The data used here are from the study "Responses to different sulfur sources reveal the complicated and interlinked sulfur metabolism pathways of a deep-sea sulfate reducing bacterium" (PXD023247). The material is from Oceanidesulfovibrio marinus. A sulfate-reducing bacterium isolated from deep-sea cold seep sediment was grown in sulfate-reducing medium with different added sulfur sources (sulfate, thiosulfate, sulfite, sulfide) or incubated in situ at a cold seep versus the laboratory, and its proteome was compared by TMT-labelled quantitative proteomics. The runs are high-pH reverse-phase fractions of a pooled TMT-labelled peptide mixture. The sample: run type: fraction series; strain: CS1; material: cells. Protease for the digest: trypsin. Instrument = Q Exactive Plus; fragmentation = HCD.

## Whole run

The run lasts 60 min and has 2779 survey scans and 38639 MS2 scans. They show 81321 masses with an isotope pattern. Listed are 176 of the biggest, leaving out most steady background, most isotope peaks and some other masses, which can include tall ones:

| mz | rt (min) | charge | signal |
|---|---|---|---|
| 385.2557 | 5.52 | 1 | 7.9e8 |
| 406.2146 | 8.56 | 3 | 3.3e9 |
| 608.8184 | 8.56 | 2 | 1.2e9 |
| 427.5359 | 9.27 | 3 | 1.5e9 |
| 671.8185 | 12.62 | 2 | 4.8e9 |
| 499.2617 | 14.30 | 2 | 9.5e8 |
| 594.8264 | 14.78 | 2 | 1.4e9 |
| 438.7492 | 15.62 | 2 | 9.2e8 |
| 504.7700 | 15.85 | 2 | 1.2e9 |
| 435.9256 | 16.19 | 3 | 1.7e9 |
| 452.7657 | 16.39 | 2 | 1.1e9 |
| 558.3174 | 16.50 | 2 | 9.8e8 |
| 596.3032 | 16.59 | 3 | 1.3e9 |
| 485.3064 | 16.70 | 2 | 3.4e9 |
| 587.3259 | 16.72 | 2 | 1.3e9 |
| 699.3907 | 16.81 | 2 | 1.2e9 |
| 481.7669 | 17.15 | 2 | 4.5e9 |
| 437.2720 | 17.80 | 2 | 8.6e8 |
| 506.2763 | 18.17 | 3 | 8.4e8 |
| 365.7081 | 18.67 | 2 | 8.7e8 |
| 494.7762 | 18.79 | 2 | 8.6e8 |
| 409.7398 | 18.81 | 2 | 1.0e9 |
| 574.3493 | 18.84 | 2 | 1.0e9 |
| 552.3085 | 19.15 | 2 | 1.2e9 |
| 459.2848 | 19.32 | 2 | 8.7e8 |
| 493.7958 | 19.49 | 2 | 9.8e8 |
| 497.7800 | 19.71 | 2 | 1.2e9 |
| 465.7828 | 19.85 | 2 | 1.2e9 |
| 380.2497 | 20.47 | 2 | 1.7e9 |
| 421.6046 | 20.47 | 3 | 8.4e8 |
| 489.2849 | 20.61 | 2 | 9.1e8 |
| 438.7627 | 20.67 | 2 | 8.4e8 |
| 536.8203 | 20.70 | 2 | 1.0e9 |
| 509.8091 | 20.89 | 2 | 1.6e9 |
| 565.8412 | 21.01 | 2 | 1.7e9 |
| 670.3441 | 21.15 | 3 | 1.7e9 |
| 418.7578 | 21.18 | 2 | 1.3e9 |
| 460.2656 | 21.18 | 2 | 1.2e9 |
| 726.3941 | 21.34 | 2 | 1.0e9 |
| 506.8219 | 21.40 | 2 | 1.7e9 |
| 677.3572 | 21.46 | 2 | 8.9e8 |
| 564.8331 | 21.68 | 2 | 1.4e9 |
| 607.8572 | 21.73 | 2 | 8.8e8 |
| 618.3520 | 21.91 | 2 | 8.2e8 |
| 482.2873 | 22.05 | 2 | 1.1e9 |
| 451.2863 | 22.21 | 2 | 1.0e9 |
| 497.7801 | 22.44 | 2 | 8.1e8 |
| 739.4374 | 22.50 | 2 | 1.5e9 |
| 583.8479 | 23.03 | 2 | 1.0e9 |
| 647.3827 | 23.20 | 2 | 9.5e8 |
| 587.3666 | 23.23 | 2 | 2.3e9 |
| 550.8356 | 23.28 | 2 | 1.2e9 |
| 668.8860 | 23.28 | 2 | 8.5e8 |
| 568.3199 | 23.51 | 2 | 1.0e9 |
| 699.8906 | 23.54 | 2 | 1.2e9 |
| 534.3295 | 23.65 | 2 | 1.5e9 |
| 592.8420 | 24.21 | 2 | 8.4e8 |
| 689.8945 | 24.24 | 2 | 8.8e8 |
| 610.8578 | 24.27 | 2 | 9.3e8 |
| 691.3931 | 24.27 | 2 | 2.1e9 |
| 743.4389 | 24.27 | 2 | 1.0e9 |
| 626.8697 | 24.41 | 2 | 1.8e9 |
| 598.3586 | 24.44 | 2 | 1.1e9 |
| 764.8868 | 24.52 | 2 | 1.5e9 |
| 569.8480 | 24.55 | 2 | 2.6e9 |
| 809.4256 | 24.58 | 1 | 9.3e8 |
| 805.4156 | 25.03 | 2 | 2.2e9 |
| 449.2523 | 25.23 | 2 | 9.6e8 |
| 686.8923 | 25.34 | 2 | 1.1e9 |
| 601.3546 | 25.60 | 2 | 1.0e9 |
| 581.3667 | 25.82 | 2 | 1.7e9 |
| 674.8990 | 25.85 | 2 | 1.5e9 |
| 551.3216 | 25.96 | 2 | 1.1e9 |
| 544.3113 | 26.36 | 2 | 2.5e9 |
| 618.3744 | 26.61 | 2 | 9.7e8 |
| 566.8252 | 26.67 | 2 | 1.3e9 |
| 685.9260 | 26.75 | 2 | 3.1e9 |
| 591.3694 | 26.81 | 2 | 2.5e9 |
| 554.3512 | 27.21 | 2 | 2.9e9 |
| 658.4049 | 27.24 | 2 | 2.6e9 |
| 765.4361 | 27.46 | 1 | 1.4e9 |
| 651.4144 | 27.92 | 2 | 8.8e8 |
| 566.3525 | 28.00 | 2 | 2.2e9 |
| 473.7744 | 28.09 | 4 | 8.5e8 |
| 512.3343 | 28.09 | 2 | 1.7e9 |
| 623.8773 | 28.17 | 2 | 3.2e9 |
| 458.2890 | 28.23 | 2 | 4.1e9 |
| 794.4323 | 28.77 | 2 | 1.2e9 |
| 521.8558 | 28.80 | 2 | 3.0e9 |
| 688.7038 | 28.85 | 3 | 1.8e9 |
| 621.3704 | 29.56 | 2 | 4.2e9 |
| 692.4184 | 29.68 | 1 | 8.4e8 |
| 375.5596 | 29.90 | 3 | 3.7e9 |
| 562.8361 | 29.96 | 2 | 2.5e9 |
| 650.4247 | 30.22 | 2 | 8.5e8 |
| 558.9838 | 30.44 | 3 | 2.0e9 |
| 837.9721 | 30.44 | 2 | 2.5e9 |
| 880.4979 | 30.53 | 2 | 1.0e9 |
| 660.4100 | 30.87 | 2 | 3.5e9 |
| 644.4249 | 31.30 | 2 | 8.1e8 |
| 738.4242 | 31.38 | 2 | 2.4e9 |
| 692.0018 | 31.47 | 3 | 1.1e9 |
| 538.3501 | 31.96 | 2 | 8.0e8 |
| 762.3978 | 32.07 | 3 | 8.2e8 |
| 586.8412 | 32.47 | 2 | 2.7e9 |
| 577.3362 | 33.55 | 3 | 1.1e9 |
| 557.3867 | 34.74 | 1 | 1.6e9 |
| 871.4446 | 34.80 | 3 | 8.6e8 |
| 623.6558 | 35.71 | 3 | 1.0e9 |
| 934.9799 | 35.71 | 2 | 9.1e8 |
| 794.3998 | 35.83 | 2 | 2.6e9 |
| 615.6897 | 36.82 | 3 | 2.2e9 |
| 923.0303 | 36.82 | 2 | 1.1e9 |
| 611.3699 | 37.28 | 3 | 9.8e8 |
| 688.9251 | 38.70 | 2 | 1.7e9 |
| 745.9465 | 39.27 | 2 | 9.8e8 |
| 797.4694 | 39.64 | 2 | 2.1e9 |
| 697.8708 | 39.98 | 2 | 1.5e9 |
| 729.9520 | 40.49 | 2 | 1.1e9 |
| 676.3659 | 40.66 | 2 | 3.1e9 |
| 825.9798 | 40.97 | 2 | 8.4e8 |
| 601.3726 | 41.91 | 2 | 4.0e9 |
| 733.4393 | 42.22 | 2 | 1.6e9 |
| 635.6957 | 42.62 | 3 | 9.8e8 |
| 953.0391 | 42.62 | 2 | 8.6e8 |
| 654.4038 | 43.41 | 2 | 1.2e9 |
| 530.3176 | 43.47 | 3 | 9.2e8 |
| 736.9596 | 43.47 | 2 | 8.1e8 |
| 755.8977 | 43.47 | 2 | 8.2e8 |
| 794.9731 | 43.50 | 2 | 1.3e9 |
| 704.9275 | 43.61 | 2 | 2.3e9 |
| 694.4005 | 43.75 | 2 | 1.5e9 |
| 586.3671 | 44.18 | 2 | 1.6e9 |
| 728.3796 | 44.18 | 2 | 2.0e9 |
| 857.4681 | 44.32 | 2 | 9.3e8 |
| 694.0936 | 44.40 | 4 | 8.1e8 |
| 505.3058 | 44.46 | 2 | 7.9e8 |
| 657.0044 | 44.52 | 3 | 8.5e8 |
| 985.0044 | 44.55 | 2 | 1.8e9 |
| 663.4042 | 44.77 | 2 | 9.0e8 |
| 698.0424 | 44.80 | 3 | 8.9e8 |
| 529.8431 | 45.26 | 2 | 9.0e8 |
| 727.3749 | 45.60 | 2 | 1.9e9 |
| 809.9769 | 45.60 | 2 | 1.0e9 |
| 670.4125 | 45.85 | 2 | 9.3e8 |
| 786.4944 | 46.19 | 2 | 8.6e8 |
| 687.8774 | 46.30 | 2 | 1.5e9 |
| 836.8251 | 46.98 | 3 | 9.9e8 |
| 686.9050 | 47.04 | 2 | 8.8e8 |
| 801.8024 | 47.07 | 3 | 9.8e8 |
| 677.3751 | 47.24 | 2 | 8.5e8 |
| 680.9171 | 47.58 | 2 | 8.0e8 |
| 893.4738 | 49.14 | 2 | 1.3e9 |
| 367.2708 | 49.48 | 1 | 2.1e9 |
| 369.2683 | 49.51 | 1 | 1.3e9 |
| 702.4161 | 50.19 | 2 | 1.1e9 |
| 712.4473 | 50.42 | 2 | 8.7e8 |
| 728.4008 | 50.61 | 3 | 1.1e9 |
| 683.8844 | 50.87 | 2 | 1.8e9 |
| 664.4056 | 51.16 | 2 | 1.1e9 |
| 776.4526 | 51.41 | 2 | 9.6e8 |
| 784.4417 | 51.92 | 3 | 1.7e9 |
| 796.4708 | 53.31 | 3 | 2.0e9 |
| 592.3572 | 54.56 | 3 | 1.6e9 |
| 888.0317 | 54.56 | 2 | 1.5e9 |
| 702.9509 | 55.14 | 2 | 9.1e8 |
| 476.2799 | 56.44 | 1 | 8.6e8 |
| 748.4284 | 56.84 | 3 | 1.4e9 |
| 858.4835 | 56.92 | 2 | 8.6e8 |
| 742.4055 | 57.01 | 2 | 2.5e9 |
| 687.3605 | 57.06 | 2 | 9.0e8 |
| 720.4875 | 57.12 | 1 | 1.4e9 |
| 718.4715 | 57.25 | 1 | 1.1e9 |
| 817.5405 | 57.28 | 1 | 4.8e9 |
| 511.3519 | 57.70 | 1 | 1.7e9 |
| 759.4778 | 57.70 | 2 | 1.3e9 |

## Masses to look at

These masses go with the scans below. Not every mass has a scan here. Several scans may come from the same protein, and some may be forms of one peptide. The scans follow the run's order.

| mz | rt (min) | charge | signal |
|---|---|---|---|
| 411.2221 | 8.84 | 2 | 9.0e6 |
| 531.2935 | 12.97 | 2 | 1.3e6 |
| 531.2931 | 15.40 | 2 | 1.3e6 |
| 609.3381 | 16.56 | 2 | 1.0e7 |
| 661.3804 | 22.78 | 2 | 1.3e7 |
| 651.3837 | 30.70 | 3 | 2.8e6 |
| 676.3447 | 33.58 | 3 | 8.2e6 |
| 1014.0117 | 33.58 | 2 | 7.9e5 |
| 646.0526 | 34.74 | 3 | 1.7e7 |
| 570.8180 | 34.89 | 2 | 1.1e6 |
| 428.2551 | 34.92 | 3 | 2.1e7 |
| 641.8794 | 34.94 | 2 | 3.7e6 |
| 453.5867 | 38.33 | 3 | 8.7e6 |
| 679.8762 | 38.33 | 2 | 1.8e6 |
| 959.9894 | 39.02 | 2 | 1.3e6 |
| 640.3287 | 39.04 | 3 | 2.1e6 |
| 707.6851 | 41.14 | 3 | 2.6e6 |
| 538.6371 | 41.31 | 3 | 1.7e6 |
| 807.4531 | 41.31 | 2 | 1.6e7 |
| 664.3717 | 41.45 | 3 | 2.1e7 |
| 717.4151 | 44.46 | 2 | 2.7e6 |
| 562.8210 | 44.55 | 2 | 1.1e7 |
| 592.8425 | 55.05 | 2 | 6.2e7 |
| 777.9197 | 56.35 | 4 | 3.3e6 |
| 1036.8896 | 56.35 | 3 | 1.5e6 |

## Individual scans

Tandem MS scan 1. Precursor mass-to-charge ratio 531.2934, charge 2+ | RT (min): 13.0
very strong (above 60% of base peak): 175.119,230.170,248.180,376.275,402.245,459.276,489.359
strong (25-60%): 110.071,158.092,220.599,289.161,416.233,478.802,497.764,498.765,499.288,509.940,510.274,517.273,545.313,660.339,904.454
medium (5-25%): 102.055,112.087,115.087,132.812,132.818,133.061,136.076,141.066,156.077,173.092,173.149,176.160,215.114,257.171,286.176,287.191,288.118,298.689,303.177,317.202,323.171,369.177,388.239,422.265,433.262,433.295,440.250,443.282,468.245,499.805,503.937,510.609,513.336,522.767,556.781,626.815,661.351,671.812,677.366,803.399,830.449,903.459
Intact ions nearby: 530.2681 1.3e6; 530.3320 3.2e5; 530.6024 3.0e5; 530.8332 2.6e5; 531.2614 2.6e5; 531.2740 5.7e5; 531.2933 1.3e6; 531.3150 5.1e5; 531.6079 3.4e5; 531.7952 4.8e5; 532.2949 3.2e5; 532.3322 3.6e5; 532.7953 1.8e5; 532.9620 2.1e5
Ranked matches:
* [TMT6plex]-DVTDLNR | 40%
Protein: HTH-type transcriptional regulatory protein TyrR (E8L03_12690, A0ABX6NKX0), if the peptide is right
Interpreted peaks: 112.087: Imm-R-NH3; 158.092: y1-NH3; 175.119: y1; 230.170: tag ion; 289.161: y2; 317.202: a1; 402.245: y3; 517.273: y4; 545.313: b3; 660.339: b4

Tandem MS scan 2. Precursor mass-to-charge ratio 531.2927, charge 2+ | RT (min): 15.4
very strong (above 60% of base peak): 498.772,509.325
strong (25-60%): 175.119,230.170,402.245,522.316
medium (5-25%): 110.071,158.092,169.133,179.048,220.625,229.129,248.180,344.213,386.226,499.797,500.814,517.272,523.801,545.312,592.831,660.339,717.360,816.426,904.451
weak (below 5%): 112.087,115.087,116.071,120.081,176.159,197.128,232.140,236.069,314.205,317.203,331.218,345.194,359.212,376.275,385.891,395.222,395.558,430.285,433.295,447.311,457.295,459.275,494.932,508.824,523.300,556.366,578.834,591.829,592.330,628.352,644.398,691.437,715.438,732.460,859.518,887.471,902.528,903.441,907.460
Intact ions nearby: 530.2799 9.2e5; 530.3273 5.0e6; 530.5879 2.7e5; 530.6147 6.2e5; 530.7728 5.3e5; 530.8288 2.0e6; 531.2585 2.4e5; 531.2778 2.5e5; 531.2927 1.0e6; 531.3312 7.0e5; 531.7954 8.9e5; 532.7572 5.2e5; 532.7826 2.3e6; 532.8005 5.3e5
Ranked matches:
* [TMT6plex]-DVTDLNR | 30%
Protein: HTH-type transcriptional regulatory protein TyrR (E8L03_12690, A0ABX6NKX0), if the peptide is right
Interpreted peaks: 112.087: Imm-R-NH3; 158.092: y1-NH3; 175.119: y1; 230.170: tag ion; 317.203: a1; 345.194: b1; 402.245: y3; 517.272: y4; 545.312: b3; 660.339: b4; 887.471: b6

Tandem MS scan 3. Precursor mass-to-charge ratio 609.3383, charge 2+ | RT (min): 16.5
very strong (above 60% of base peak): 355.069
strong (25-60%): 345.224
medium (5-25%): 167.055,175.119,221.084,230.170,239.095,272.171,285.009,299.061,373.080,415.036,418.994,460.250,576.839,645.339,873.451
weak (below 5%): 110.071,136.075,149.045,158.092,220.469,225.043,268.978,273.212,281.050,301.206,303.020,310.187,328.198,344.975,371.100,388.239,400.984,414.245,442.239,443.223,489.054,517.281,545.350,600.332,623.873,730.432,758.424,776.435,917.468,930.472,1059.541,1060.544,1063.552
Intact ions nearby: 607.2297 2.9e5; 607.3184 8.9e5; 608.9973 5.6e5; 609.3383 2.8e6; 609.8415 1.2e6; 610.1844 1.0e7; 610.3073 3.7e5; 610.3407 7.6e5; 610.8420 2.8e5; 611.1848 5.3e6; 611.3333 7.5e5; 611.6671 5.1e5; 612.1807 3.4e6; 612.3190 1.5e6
Ranked matches:
* [TMT6plex]-ASEQIN[Deamidated]GIR | 99%
Protein: HTH-type transcriptional regulatory protein TyrR (E8L03_12690, A0ABX6NKX0)
Interpreted peaks: 158.092: y1-NH3; 175.119: y1; 230.170: tag ion; 273.212: a1; 301.206: b1; 328.198: y3-NH3; 345.224: y3; 388.239: b2; 442.239: y4-H2O; 443.223: y4-NH3; 460.250: y4; 517.281: b3; 600.332: precursor-H2O^2; 645.339: b4; 730.432: a5; 758.424: b5; 873.451: b6; 917.468: y8; 930.472: b7

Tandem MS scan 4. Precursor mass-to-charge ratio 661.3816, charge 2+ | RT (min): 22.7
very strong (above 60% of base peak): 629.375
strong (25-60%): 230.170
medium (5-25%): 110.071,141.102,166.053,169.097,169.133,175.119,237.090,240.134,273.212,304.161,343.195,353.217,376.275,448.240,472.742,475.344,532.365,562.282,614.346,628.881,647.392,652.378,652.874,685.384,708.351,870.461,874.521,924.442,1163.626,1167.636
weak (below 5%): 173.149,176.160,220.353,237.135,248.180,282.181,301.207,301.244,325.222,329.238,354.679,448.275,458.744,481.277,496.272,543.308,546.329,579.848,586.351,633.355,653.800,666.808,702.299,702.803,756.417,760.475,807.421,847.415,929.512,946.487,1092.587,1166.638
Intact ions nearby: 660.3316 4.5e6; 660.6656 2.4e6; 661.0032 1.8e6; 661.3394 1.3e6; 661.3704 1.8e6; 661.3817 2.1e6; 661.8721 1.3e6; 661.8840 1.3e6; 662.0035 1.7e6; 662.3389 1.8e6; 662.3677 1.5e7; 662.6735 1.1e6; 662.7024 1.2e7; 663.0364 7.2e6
Ranked matches:
* [TMT6plex]-W[Dioxidation]NVGEVK[TMT6plex] | 90%
Protein: Uncharacterized protein (DQK91_12080, A0A6P1ZIC1)
Interpreted peaks: 230.170: tag ion; 376.275: y1; 448.240: b1; 475.344: y2; 562.282: b2; 633.355: a3; 652.378: precursor-H2O^2; 652.874: precursor-H2O^2 13C; 760.475: y5; 847.415: b5; 874.521: y6; 946.487: b6

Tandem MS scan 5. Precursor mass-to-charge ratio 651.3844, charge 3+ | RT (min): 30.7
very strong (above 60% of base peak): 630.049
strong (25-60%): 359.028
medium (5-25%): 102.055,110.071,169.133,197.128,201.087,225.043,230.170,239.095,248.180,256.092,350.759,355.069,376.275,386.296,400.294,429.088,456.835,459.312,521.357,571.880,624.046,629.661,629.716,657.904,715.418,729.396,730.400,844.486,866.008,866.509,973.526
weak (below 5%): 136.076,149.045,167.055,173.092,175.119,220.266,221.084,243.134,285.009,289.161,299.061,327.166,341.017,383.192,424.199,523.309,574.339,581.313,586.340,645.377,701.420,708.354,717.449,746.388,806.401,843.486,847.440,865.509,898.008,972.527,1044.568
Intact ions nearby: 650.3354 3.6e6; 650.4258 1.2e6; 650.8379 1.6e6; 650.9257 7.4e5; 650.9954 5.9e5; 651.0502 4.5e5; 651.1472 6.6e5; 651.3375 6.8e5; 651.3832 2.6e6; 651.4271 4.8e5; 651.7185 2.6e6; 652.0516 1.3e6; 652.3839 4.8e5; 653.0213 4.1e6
Ranked matches:
* [TMT6plex]-K[TMT6plex]LVLETGDDM[Oxidation]K[TMT6plex] | 99%
Protein: Nucleotide-binding protein DQK91_17750 (DQK91_17750, A0A6P1ZDF2)
Interpreted peaks: 102.055: Imm-E; 230.170: tag ion; 350.759: b2^2; 376.275: y1; 400.294: b3^2; 456.835: b4^2; 459.312: y2-CH4SO; 521.357: b5^2; 523.309: y2; 571.880: b6^2; 574.339: y3-CH4SO; 630.049: precursor-CH4SO^3; 645.377: precursor-H2O^3; 657.904: b8^2; 715.418: b9^2; 746.388: y5-CH4SO

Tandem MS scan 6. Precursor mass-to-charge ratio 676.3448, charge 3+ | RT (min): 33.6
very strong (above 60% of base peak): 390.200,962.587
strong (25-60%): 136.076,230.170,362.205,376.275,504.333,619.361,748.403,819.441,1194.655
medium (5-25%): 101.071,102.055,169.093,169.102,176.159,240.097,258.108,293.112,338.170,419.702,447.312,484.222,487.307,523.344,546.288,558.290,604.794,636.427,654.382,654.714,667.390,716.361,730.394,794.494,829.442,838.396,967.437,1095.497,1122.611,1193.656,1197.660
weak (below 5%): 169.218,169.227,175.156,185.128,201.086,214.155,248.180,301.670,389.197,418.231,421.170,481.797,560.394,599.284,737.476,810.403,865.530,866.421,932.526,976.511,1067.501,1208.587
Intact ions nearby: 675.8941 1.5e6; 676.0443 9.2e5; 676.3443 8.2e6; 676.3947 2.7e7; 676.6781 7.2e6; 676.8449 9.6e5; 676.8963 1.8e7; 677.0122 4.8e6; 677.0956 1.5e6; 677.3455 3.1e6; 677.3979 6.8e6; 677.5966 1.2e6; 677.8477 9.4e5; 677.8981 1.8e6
Ranked matches:
* [TMT6plex]-GMQEYEQLAEDQK[TMT6plex] | 99%
Protein: diguanylate cyclase (DQK91_06780, A0A6P1ZM19)
Interpreted peaks: 101.071: Imm-Q; 102.055: Imm-E; 136.076: Imm-Y; 230.170: tag ion; 301.670: y3-NH3^2; 376.275: y1; 418.231: b2; 421.170: internal QEY; 487.307: y2-NH3; 504.333: y2; 546.288: b3; 619.361: y3; 730.394: y4-H2O; 748.403: y4; 810.403: a5; 819.441: y5; 838.396: b5; 932.526: y6; 967.437: b6; 1067.501: a7; 1095.497: b7; 1208.587: b8
Looks chimeric with: [TMT6plex]-C[Carbamidomethyl]PAGTIFK[TMT6plex]/2 at m/z 676.39, with 523.344: y2; 558.290: b3; 636.427: y3; 716.361: b5; 737.476: y4; 794.494: y5; 829.442: b6; 865.530: y6; 962.587: y7; 976.511: b7

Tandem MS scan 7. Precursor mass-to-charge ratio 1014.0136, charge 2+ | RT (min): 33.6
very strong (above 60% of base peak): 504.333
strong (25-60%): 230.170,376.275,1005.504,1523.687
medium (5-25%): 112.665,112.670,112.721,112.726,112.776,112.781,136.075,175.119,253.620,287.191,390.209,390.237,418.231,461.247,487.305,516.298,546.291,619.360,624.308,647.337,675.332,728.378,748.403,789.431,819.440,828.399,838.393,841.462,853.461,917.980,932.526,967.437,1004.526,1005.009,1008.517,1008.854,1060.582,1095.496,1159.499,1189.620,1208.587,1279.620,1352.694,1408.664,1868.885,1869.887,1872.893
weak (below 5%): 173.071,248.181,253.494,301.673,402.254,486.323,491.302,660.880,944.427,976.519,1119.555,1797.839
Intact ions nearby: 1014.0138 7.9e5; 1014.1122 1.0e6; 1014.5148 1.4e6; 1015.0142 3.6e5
Same neutral mass as scan 6, in a different charge state and at about the same time. Shared peaks include scan 6's b7, b8, y1, y2, y3, y4, y5 and y6.
Ranked matches:
* [TMT6plex]-GMQEYEQLAEDQK[TMT6plex] | 99%
Protein: diguanylate cyclase (DQK91_06780, A0A6P1ZM19)
Interpreted peaks: 136.075: Imm-Y; 230.170: tag ion; 287.191: b1; 376.275: y1; 390.237: a2; 418.231: b2; 486.323: y2-H2O; 487.305: y2-NH3; 504.333: y2; 546.291: b3; 619.360: y3; 647.337: a4; 675.332: b4; 748.403: y4; 819.440: y5; 838.393: b5; 932.526: y6; 967.437: b6; 1005.009: precursor-H2O^2; 1005.504: precursor-NH3^2; 1060.582: y7; 1095.496: b7; 1189.620: y8; 1208.587: b8; 1279.620: b9; 1352.694: y9; 1408.664: b10; 1523.687: b11

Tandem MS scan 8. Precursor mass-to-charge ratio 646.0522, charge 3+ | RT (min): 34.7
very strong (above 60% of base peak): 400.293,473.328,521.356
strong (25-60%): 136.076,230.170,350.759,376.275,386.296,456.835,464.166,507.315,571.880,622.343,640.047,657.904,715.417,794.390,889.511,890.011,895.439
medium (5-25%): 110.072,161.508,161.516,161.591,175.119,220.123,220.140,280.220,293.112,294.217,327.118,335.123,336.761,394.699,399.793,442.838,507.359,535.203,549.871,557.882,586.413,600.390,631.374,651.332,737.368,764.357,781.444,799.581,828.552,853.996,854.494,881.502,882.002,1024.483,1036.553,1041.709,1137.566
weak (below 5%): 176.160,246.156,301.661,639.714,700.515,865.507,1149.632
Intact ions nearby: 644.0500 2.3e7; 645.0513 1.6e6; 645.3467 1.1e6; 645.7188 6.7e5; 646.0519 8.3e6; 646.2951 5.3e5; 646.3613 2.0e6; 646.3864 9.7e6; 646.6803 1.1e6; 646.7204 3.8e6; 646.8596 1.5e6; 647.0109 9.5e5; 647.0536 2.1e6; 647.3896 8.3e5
Compared with scan 5, the neutral mass is about 16.00 Da lighter. Shared peaks include scan 5's b2^2, b3^2, b4^2, b5^2, b6^2, b8^2, b9^2 and y1. Shifted by that mass: scan 5's y2 to 507.315.
Ranked matches:
* [TMT6plex]-K[TMT6plex]LVLETGDDMK[TMT6plex] | 99%
Protein: Nucleotide-binding protein DQK91_17750 (DQK91_17750, A0A6P1ZDF2)
Interpreted peaks: 230.170: tag ion; 294.217: b1^2; 350.759: b2^2; 376.275: y1; 400.293: b3^2; 456.835: b4^2; 507.315: y2; 521.356: b5^2; 571.880: b6^2; 600.390: b7^2; 622.343: y3; 640.047: precursor-H2O^3; 657.904: b8^2; 700.515: b2; 715.417: b9^2; 737.368: y4; 794.390: y5; 799.581: b3; 895.439: y6; 1024.483: y7; 1041.709: b5; 1137.566: y8

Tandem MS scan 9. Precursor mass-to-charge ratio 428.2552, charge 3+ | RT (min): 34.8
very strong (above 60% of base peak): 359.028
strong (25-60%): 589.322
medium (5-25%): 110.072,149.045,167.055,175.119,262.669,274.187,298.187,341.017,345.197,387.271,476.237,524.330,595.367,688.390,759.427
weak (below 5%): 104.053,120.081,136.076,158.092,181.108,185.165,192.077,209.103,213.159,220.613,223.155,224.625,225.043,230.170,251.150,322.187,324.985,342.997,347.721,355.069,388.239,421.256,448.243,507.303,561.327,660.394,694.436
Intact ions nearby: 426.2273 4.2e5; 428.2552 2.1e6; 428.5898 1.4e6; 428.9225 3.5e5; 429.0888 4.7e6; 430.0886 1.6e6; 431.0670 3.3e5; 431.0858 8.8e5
Ranked matches:
* [TMT6plex]-DMLVAHLVR | 99%
Protein: Nucleotide-binding protein DQK91_17750 (DQK91_17750, A0A6P1ZDF2)
Interpreted peaks: 104.053: Imm-M; 110.072: Imm-H; 158.092: y1-NH3; 175.119: y1; 181.108: internal AH-CO; 185.165: internal LV-CO; 209.103: internal AH; 213.159: internal LV; 223.155: internal HL-CO; 230.170: tag ion; 251.150: internal HL; 262.669: y4^2; 274.187: y2; 298.187: y5^2; 322.187: internal AHL; 345.197: b1; 347.721: y6^2; 387.271: y3; 421.256: internal LVAH; 448.243: a2; 476.237: b2; 507.303: y4-NH3; 524.330: y4; 561.327: a3; 589.322: b3; 595.367: y5; 660.394: a4; 688.390: b4; 694.436: y6; 759.427: b5

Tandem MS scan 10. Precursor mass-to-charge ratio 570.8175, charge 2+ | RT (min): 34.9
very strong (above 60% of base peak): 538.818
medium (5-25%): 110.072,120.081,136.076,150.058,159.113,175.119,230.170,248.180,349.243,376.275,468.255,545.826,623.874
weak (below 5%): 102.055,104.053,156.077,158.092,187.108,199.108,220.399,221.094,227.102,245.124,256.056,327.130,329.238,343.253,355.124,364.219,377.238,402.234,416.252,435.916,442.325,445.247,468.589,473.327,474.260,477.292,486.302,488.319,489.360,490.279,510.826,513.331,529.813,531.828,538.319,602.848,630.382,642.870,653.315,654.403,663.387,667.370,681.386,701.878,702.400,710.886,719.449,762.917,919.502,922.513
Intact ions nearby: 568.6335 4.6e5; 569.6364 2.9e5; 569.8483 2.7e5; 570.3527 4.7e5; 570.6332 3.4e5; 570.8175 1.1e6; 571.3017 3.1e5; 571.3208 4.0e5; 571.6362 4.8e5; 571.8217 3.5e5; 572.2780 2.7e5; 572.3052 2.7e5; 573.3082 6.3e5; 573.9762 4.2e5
Ranked matches:
* [TMT6plex]-FM[Oxidation]ELISR | 90%
Protein: Diguanylate phosphodiesterase (DQK91_03345, A0A6P1ZJC7)
Interpreted peaks: 102.055: Imm-E; 104.053: Imm-M; 120.081: Imm-F; 158.092: y1-NH3; 175.119: y1; 230.170: tag ion; 245.124: y2-NH3; 349.243: a1; 377.238: b1; 488.319: y4; 538.818: precursor-CH4SO^2; 653.315: b3; 702.400: b4-CH4SO

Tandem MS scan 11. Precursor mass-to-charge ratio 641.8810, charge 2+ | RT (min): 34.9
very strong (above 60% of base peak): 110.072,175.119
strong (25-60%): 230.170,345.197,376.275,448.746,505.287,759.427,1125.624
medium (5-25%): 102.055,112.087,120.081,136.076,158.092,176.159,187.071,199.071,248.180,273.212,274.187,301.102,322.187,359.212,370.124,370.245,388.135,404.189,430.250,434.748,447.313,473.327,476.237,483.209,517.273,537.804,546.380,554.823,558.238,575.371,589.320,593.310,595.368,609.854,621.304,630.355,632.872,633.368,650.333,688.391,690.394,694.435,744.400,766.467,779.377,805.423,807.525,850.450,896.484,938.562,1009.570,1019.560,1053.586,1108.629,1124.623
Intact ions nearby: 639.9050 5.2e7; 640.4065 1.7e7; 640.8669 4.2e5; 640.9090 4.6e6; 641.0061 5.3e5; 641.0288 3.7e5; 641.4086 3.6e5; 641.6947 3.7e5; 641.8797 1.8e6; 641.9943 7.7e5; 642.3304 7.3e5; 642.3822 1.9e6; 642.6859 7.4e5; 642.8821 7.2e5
The same neutral mass as scan 9, at another charge and at about the same time. Recurring here: that scan's b2, b3, b4, b5, y1, y2, y5 and y6.
Ranked matches:
* [TMT6plex]-DMLVAHLVR | 99%
Protein: Nucleotide-binding protein DQK91_17750 (DQK91_17750, A0A6P1ZDF2)
Interpreted peaks: 110.072: Imm-H; 112.087: Imm-R-NH3; 158.092: y1-NH3; 175.119: y1; 230.170: tag ion; 274.187: y2; 322.187: internal AHL; 345.197: b1; 370.245: y3-NH3; 448.746: b6^2; 476.237: b2; 505.287: b7^2; 554.823: b8^2; 589.320: b3; 595.368: y5; 632.872: precursor-H2O^2; 633.368: precursor-NH3^2; 688.391: b4; 694.435: y6; 759.427: b5; 807.525: y7; 896.484: b6; 938.562: y8; 1009.570: b7; 1108.629: b8

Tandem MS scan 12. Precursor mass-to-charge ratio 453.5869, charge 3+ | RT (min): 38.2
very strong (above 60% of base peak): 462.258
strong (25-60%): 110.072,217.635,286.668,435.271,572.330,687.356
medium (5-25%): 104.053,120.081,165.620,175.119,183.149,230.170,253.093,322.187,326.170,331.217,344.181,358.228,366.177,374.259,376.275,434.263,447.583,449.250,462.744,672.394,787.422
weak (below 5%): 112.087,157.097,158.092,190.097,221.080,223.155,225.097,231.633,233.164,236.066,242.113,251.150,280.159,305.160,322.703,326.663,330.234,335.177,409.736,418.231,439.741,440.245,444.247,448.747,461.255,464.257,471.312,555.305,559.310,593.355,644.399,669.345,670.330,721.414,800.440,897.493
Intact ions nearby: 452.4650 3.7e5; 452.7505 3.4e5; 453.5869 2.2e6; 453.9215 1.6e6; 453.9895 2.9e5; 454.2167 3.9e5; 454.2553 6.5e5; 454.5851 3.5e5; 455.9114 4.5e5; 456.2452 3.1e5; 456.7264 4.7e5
Ranked matches:
* [TMT6plex]-TMPIDHLFR | 99%
Protein: protein-glutamate O-methyltransferase (E8L03_18395, A0ABX6NM43)
Interpreted peaks: 104.053: Imm-M; 110.072: Imm-H; 112.087: Imm-R-NH3; 120.081: Imm-F; 158.092: y1-NH3; 175.119: y1; 223.155: internal HL-CO; 225.097: internal DH-CO; 230.170: tag ion; 251.150: internal HL; 253.093: internal DH; 286.668: y4^2; 305.160: y2-NH3; 322.187: y2; 326.170: internal PID; 331.217: b1; 335.177: y5-H2O^2; 344.181: y5^2; 366.177: internal IDH; 434.263: a2; 435.271: y3; 440.245: y7-H2O^2; 444.247: b2-H2O; 447.583: precursor-H2O^3; 449.250: y7^2; 462.258: b2; 462.744: b6^2; 555.305: y4-NH3; 559.310: b3; 572.330: y4; 644.399: a4; 669.345: y5-H2O; 670.330: y5-NH3; 672.394: b4; 687.356: y5; 787.422: b5; 800.440: y6; 897.493: y7

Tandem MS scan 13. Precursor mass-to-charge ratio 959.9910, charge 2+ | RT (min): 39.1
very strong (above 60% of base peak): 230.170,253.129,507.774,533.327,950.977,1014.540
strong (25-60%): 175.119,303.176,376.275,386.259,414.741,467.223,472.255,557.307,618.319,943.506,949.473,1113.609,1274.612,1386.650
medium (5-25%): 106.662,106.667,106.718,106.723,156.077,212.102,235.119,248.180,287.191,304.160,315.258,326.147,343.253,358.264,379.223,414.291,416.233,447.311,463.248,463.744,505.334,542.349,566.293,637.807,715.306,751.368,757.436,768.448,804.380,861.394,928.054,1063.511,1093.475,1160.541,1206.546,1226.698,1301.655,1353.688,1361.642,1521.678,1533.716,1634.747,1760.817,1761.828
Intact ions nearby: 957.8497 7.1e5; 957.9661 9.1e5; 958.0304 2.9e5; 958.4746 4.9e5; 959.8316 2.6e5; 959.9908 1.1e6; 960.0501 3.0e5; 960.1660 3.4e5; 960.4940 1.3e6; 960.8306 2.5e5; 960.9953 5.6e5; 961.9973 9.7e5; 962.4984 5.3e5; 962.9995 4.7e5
Ranked matches:
* [TMT6plex]-GVFPENIEADVSEQR | 99%
Protein: protein-glutamate O-methyltransferase (E8L03_18395, A0ABX6NM43)
Interpreted peaks: 175.119: y1; 230.170: tag ion; 287.191: b1; 303.176: y2; 358.264: a2; 386.259: b2; 505.334: a3; 533.327: b3; 618.319: y5; 804.380: y7; 950.977: precursor-H2O^2; 1301.655: b10; 1386.650: y12; 1533.716: y13

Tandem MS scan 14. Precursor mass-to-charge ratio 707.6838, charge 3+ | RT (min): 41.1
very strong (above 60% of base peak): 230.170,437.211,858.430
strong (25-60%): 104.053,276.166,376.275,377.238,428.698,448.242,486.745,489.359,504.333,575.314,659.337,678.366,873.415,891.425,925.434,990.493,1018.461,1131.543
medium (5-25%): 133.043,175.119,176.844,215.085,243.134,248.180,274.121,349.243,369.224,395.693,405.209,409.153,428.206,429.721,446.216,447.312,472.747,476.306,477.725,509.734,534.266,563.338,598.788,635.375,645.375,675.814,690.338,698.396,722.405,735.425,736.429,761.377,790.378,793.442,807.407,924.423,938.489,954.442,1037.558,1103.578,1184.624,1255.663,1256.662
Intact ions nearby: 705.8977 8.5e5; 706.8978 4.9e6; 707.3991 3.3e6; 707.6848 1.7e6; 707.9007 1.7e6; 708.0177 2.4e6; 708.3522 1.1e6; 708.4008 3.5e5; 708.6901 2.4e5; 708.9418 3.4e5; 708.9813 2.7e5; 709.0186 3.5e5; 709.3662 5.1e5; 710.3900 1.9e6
Ranked matches:
* [TMT6plex]-SMPNMTVIC[Carbamidomethyl]PADAVETR | 99%
Protein: Transketolase (E8L03_01270, A0ABX6NAM0)
Interpreted peaks: 104.053: Imm-M; 133.043: Imm-C(cam); 175.119: y1; 230.170: tag ion; 276.166: y2; 405.209: y3; 429.721: y8^2; 448.242: b2; 509.734: y9^2; 575.314: y5; 659.337: b4; 690.338: y6; 761.377: y7; 790.378: b5; 858.430: y8; 873.415: b6-H2O; 891.425: b6; 990.493: b7; 1018.461: y9; 1103.578: b8; 1131.543: y10

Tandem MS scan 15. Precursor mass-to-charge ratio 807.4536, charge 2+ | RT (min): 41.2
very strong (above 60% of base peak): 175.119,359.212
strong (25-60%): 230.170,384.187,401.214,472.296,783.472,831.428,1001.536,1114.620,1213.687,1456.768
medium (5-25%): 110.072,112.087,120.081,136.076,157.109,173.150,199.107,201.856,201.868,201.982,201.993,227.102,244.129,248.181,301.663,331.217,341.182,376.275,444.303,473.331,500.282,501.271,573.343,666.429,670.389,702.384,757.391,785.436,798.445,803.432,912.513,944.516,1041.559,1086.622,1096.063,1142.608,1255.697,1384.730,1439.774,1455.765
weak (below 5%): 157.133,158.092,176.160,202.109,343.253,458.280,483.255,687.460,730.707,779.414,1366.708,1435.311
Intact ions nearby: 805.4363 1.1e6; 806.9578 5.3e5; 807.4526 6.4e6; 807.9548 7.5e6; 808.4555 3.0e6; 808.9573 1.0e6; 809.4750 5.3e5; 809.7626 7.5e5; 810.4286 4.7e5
Ranked matches:
* [TMT6plex]-ELTEELGIVPER | 99%
Protein: 8-oxo-dGTP diphosphatase (DQK91_01045, A0A6P1ZL76)
Interpreted peaks: 112.087: Imm-R-NH3; 157.109: y1-H2O; 158.092: y1-NH3; 175.119: y1; 199.107: internal PE-CO; 227.102: internal PE; 230.170: tag ion; 331.217: a1; 359.212: b1; 384.187: y3-NH3; 401.214: y3; 444.303: a2; 472.296: b2; 483.255: y4-NH3; 500.282: y4; 573.343: b3; 670.389: y6; 702.384: b4; 783.472: y7; 798.445: precursor-H2O^2; 803.432: a5; 831.428: b5; 912.513: y8; 944.516: b6; 1001.536: b7; 1041.559: y9; 1086.622: a8; 1114.620: b8; 1142.608: y10; 1213.687: b9; 1255.697: y11; 1439.774: b11

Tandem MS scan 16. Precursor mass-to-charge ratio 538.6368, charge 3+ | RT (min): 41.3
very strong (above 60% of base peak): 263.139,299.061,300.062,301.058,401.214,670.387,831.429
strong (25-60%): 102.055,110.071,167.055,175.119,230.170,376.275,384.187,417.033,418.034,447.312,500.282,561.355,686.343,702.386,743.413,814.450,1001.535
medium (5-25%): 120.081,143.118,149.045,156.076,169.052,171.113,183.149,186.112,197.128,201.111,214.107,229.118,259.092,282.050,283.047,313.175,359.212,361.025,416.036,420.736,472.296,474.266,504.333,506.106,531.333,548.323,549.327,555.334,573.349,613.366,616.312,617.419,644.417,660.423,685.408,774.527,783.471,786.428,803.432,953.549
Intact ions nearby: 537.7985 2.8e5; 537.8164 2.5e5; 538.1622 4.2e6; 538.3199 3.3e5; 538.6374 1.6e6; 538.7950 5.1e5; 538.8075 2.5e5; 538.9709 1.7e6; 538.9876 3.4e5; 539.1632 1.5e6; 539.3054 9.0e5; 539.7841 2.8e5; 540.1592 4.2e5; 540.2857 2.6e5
Same neutral mass as scan 15, at another charge and at about the same time. The peaks in common include that scan's b4, b5, b7, y1, y3, y4, y6 and y7.
Ranked matches:
* [TMT6plex]-ELTEELGIVPER | 99%
Protein: 8-oxo-dGTP diphosphatase (DQK91_01045, A0A6P1ZL76)
Interpreted peaks: 102.055: Imm-E; 175.119: y1; 201.111: y3^2; 230.170: tag ion; 359.212: b1; 384.187: y3-NH3; 401.214: y3; 472.296: b2; 500.282: y4; 555.334: b3-H2O; 573.349: b3; 613.366: y5; 670.387: y6; 702.386: b4; 783.471: y7; 803.432: a5; 831.429: b5; 1001.535: b7
Looks chimeric with: [TMT6plex]-VEDLGPIVGGAK[TMT6plex]/3 at m/z 538.33, with 376.275: y1; 447.312: y2; 504.333: y3; 561.355: y4; 660.423: y5; 743.413: b5; 953.549: b7

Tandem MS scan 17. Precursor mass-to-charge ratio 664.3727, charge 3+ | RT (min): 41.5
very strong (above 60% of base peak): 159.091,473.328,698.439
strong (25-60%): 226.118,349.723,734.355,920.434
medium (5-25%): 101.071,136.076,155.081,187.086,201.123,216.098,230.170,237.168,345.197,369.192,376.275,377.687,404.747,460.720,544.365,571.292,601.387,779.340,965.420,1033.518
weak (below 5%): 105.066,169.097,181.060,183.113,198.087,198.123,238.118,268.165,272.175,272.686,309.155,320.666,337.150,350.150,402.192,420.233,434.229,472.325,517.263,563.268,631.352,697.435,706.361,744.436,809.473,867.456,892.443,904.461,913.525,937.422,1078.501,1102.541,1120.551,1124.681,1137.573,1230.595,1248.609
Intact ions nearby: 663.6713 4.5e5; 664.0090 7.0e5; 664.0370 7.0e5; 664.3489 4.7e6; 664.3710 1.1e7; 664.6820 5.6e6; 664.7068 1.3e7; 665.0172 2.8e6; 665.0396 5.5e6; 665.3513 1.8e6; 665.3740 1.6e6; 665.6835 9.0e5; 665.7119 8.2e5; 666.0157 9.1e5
Ranked matches: no confident match

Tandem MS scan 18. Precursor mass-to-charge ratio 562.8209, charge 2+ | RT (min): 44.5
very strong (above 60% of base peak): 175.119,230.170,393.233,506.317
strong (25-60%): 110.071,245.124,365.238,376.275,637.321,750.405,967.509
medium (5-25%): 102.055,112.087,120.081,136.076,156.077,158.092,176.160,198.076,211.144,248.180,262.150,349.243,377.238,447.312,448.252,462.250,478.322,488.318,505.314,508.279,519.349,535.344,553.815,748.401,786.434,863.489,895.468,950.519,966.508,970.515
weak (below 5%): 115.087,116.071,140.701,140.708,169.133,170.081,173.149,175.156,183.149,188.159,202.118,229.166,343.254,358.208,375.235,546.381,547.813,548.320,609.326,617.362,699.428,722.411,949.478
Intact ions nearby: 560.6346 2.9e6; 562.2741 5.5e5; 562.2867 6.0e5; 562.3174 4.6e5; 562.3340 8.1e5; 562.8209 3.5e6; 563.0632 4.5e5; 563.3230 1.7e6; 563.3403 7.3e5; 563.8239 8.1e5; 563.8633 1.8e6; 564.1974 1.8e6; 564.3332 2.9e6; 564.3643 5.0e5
Against scan 10, this peptide measures about 15.99 Da lighter. Recurring here: that scan's b1, y1 and y4. Moved by the same mass: that scan's b3 to 637.321.
Ranked matches:
* [TMT6plex]-FMELISR | 99%
Protein: Diguanylate phosphodiesterase (DQK91_03345, A0A6P1ZJC7)
Interpreted peaks: 102.055: Imm-E; 112.087: Imm-R-NH3; 120.081: Imm-F; 158.092: y1-NH3; 175.119: y1; 230.170: tag ion; 245.124: y2-NH3; 262.150: y2; 349.243: a1; 358.208: y3-NH3; 375.235: y3; 377.238: b1; 488.318: y4; 508.279: b2; 553.815: precursor-H2O^2; 609.326: a3; 617.362: y5; 637.321: b3; 722.411: a4; 748.401: y6; 750.405: b4; 863.489: b5; 950.519: b6

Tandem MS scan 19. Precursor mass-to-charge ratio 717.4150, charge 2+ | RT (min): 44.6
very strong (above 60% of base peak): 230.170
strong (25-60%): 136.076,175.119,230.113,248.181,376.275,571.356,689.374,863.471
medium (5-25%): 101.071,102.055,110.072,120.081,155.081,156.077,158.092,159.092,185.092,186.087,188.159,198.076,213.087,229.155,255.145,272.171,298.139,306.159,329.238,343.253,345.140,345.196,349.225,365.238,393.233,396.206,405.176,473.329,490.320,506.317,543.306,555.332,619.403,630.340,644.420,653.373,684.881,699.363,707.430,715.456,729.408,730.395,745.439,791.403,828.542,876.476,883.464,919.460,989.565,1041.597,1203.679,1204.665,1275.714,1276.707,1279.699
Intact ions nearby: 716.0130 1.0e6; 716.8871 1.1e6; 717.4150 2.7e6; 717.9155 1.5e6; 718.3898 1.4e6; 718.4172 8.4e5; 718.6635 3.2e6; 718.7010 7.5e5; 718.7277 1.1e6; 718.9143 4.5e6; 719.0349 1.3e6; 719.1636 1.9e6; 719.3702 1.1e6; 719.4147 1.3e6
Ranked matches:
* [TMT6plex]-YLLEDVTVPR | 99%
Protein: Uncharacterized protein (DQK91_12080, A0A6P1ZIC1)
Interpreted peaks: 102.055: Imm-E; 136.076: Imm-Y; 158.092: y1-NH3; 175.119: y1; 230.170: tag ion; 255.145: y2-NH3; 272.171: y2; 365.238: a1; 393.233: b1; 506.317: b2; 571.356: y5; 619.403: b3; 863.471: b5; 1041.597: y9

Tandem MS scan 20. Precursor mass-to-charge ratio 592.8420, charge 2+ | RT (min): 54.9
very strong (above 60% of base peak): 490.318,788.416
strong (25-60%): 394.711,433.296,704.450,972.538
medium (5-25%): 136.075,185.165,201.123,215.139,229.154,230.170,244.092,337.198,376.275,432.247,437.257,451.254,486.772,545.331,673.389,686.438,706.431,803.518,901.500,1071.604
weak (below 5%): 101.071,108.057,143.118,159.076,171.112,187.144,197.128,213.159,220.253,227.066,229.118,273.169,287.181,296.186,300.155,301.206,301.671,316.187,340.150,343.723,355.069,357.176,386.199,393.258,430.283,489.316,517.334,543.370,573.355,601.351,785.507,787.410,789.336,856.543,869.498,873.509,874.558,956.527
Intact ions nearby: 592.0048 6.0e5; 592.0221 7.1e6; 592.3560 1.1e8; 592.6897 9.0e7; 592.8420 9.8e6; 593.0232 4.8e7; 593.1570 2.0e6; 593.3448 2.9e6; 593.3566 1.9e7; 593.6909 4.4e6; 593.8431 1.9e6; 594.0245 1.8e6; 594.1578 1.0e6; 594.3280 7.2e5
Ranked matches:
* [TMT6plex]-LSLYYSPL | 55%
Protein: Uncharacterized protein (DQK91_12080, A0A6P1ZIC1), if the peptide is right
Interpreted peaks: 136.075: Imm-Y; 229.154: y2; 230.170: tag ion; 316.187: y3; 430.283: b2; 543.370: b3; 706.431: b4; 869.498: b5; 956.527: b6

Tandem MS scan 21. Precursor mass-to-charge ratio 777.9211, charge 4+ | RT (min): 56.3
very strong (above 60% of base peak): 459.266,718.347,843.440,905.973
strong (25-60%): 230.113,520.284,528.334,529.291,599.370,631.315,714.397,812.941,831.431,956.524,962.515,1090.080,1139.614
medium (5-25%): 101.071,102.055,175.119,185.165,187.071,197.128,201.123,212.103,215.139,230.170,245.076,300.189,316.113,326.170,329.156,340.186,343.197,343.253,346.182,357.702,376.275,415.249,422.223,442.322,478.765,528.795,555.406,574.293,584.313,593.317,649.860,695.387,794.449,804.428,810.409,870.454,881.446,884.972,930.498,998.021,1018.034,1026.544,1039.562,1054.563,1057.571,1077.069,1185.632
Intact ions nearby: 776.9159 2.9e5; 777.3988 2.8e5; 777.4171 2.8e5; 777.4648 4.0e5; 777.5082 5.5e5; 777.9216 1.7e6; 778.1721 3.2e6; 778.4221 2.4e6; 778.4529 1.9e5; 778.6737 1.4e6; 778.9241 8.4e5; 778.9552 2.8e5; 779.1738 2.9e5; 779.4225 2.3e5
Ranked matches:
* [TMT6plex]-NALADELTQLADQRPELAVLSGDIGNR | 99%
Protein: Transketolase (E8L03_01270, A0ABX6NAM0)
Interpreted peaks: 101.071: Imm-Q; 102.055: Imm-E; 175.119: y1; 187.071: internal AD; 197.128: internal LT-H2O; 201.123: internal LS; 212.103: internal TQ-H2O; 215.139: internal LT; 230.113: internal TQ; 230.170: tag ion; 245.076: internal DE; 300.189: internal VLS; 316.113: internal ADE; 329.156: y3-NH3; 340.186: internal PEL; 343.197: internal LTQ; 346.182: y3; 415.249: b2; 459.266: y4; 528.334: b3; 574.293: y5; 599.370: b4; 631.315: y6; 714.397: b5; 718.347: y7; 804.428: y15-NH3^2; 812.941: y15^2; 831.431: y8; 843.440: b6; 870.454: y16^2; 884.972: b14^2; 905.973: y17^2; 930.498: y9; 956.524: b7; 962.515: y18^2; 998.021: b16^2; 1018.034: y19-NH3^2; 1026.544: y19^2; 1039.562: b8-H2O; 1054.563: b17^2; 1057.571: b8; 1077.069: y20^2; 1090.080: b18^2; 1139.614: b19^2; 1185.632: b9

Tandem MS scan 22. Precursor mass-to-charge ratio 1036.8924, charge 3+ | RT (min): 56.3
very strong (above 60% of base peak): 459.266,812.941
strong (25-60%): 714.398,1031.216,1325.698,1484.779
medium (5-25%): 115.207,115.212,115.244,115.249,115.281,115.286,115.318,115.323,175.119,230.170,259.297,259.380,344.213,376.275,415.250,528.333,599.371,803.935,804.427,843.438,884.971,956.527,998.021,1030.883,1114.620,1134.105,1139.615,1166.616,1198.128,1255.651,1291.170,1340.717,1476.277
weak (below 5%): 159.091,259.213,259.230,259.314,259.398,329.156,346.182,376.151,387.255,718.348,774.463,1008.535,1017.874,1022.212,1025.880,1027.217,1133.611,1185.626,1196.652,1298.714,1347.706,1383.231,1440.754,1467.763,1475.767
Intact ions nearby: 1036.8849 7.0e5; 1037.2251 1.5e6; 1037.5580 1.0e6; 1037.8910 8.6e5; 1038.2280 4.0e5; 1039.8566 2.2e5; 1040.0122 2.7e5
The same neutral mass as scan 21, in a different charge state and at about the same time. Recurring here: scan 21's b14^2, b16^2, b19^2, y1, y3, y4, y7 and y15^2.
Ranked matches:
* [TMT6plex]-NALADELTQLADQRPELAVLSGDIGNR | 99%
Protein: Transketolase (E8L03_01270, A0ABX6NAM0)
Interpreted peaks: 175.119: y1; 230.170: tag ion; 329.156: y3-NH3; 344.213: b1; 346.182: y3; 387.255: a2; 415.250: b2; 459.266: y4; 528.333: b3; 599.371: b4; 714.398: b5; 718.348: y7; 803.935: y15-H2O^2; 804.427: y15-NH3^2; 812.941: y15^2; 843.438: b6; 884.971: b14^2; 956.527: b7; 998.021: b16^2; 1030.883: precursor-H2O^3; 1031.216: precursor-NH3^3; 1114.620: y11; 1133.611: y21^2; 1134.105: y21^2 13C; 1139.615: b19^2; 1185.626: b9; 1198.128: y22^2; 1255.651: y23^2; 1291.170: y24^2; 1298.714: b10; 1325.698: b23^2; 1340.717: y13; 1347.706: y25^2; 1383.231: y26^2; 1467.763: b26^2; 1484.779: b12

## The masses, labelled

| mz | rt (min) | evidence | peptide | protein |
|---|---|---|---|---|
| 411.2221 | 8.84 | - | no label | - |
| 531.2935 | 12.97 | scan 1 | [TMT6plex]-DVTDLNR (only a guess) | HTH-type transcriptional regulatory protein TyrR (A0ABX6NKX0), if the peptide is right |
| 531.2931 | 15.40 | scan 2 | [TMT6plex]-DVTDLNR (only a guess) | HTH-type transcriptional regulatory protein TyrR (A0ABX6NKX0), if the peptide is right |
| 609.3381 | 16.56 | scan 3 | [TMT6plex]-ASEQIN[Deamidated]GIR | HTH-type transcriptional regulatory protein TyrR (A0ABX6NKX0) |
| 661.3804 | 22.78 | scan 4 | [TMT6plex]-W[Dioxidation]NVGEVK[TMT6plex] | Uncharacterized protein (A0A6P1ZIC1) |
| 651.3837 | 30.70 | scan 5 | [TMT6plex]-K[TMT6plex]LVLETGDDM[Oxidation]K[TMT6plex] | Nucleotide-binding protein DQK91_17750 (A0A6P1ZDF2) |
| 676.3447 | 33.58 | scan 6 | [TMT6plex]-GMQEYEQLAEDQK[TMT6plex] | diguanylate cyclase (A0A6P1ZM19) |
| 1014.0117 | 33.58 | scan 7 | [TMT6plex]-GMQEYEQLAEDQK[TMT6plex] | diguanylate cyclase (A0A6P1ZM19) |
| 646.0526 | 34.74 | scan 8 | [TMT6plex]-K[TMT6plex]LVLETGDDMK[TMT6plex] | Nucleotide-binding protein DQK91_17750 (A0A6P1ZDF2) |
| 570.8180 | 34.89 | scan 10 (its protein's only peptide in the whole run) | [TMT6plex]-FM[Oxidation]ELISR | Diguanylate phosphodiesterase (A0A6P1ZJC7) (rests on one peptide) |
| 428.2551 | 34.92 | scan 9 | [TMT6plex]-DMLVAHLVR | Nucleotide-binding protein DQK91_17750 (A0A6P1ZDF2) |
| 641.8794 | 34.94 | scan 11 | [TMT6plex]-DMLVAHLVR | Nucleotide-binding protein DQK91_17750 (A0A6P1ZDF2) |
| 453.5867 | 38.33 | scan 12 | [TMT6plex]-TMPIDHLFR | protein-glutamate O-methyltransferase (A0ABX6NM43) |
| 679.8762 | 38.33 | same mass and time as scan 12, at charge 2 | [TMT6plex]-TMPIDHLFR | protein-glutamate O-methyltransferase (A0ABX6NM43) |
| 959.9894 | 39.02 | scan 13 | [TMT6plex]-GVFPENIEADVSEQR | protein-glutamate O-methyltransferase (A0ABX6NM43) |
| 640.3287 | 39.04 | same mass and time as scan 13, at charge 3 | [TMT6plex]-GVFPENIEADVSEQR | protein-glutamate O-methyltransferase (A0ABX6NM43) |
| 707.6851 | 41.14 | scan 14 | [TMT6plex]-SMPNMTVIC[Carbamidomethyl]PADAVETR | Transketolase (A0ABX6NAM0) |
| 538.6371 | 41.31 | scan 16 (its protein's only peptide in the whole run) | [TMT6plex]-ELTEELGIVPER | 8-oxo-dGTP diphosphatase (A0A6P1ZL76) (rests on one peptide) |
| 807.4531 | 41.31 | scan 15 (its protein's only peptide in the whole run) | [TMT6plex]-ELTEELGIVPER | 8-oxo-dGTP diphosphatase (A0A6P1ZL76) (rests on one peptide) |
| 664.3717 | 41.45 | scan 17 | no label | - |
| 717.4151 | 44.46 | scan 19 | [TMT6plex]-YLLEDVTVPR | Uncharacterized protein (A0A6P1ZIC1) |
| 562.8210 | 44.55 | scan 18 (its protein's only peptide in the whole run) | [TMT6plex]-FMELISR | Diguanylate phosphodiesterase (A0A6P1ZJC7) (rests on one peptide) |
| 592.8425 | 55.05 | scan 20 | [TMT6plex]-LSLYYSPL (uncertain) | Uncharacterized protein (A0A6P1ZIC1), if the peptide is right |
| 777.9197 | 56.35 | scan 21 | [TMT6plex]-NALADELTQLADQRPELAVLSGDIGNR | Transketolase (A0ABX6NAM0) |
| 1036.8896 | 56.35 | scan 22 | [TMT6plex]-NALADELTQLADQRPELAVLSGDIGNR | Transketolase (A0ABX6NAM0) |

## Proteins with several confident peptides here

- Scans 4 and 19: 2 peptides of Uncharacterized protein (DQK91_12080, A0A6P1ZIC1). These scans cover residues 74-83 and 133-139 of its 200 residues. Scan 20 may belong here too.
- Scans 5, 8, 9 and 11: 2 peptides of Nucleotide-binding protein DQK91_17750 (DQK91_17750, A0A6P1ZDF2). These scans cover residues 47-57 and 63-71 of its 163 residues.
- Scans 12 and 13: 2 peptides of protein-glutamate O-methyltransferase (E8L03_18395, A0ABX6NM43). These scans cover residues 121-129 and 371-385 of its 1007 residues.
- Scans 14, 21 and 22: 2 peptides of Transketolase (E8L03_01270, A0ABX6NAM0). These scans cover residues 3-29 and 123-139 of its 310 residues.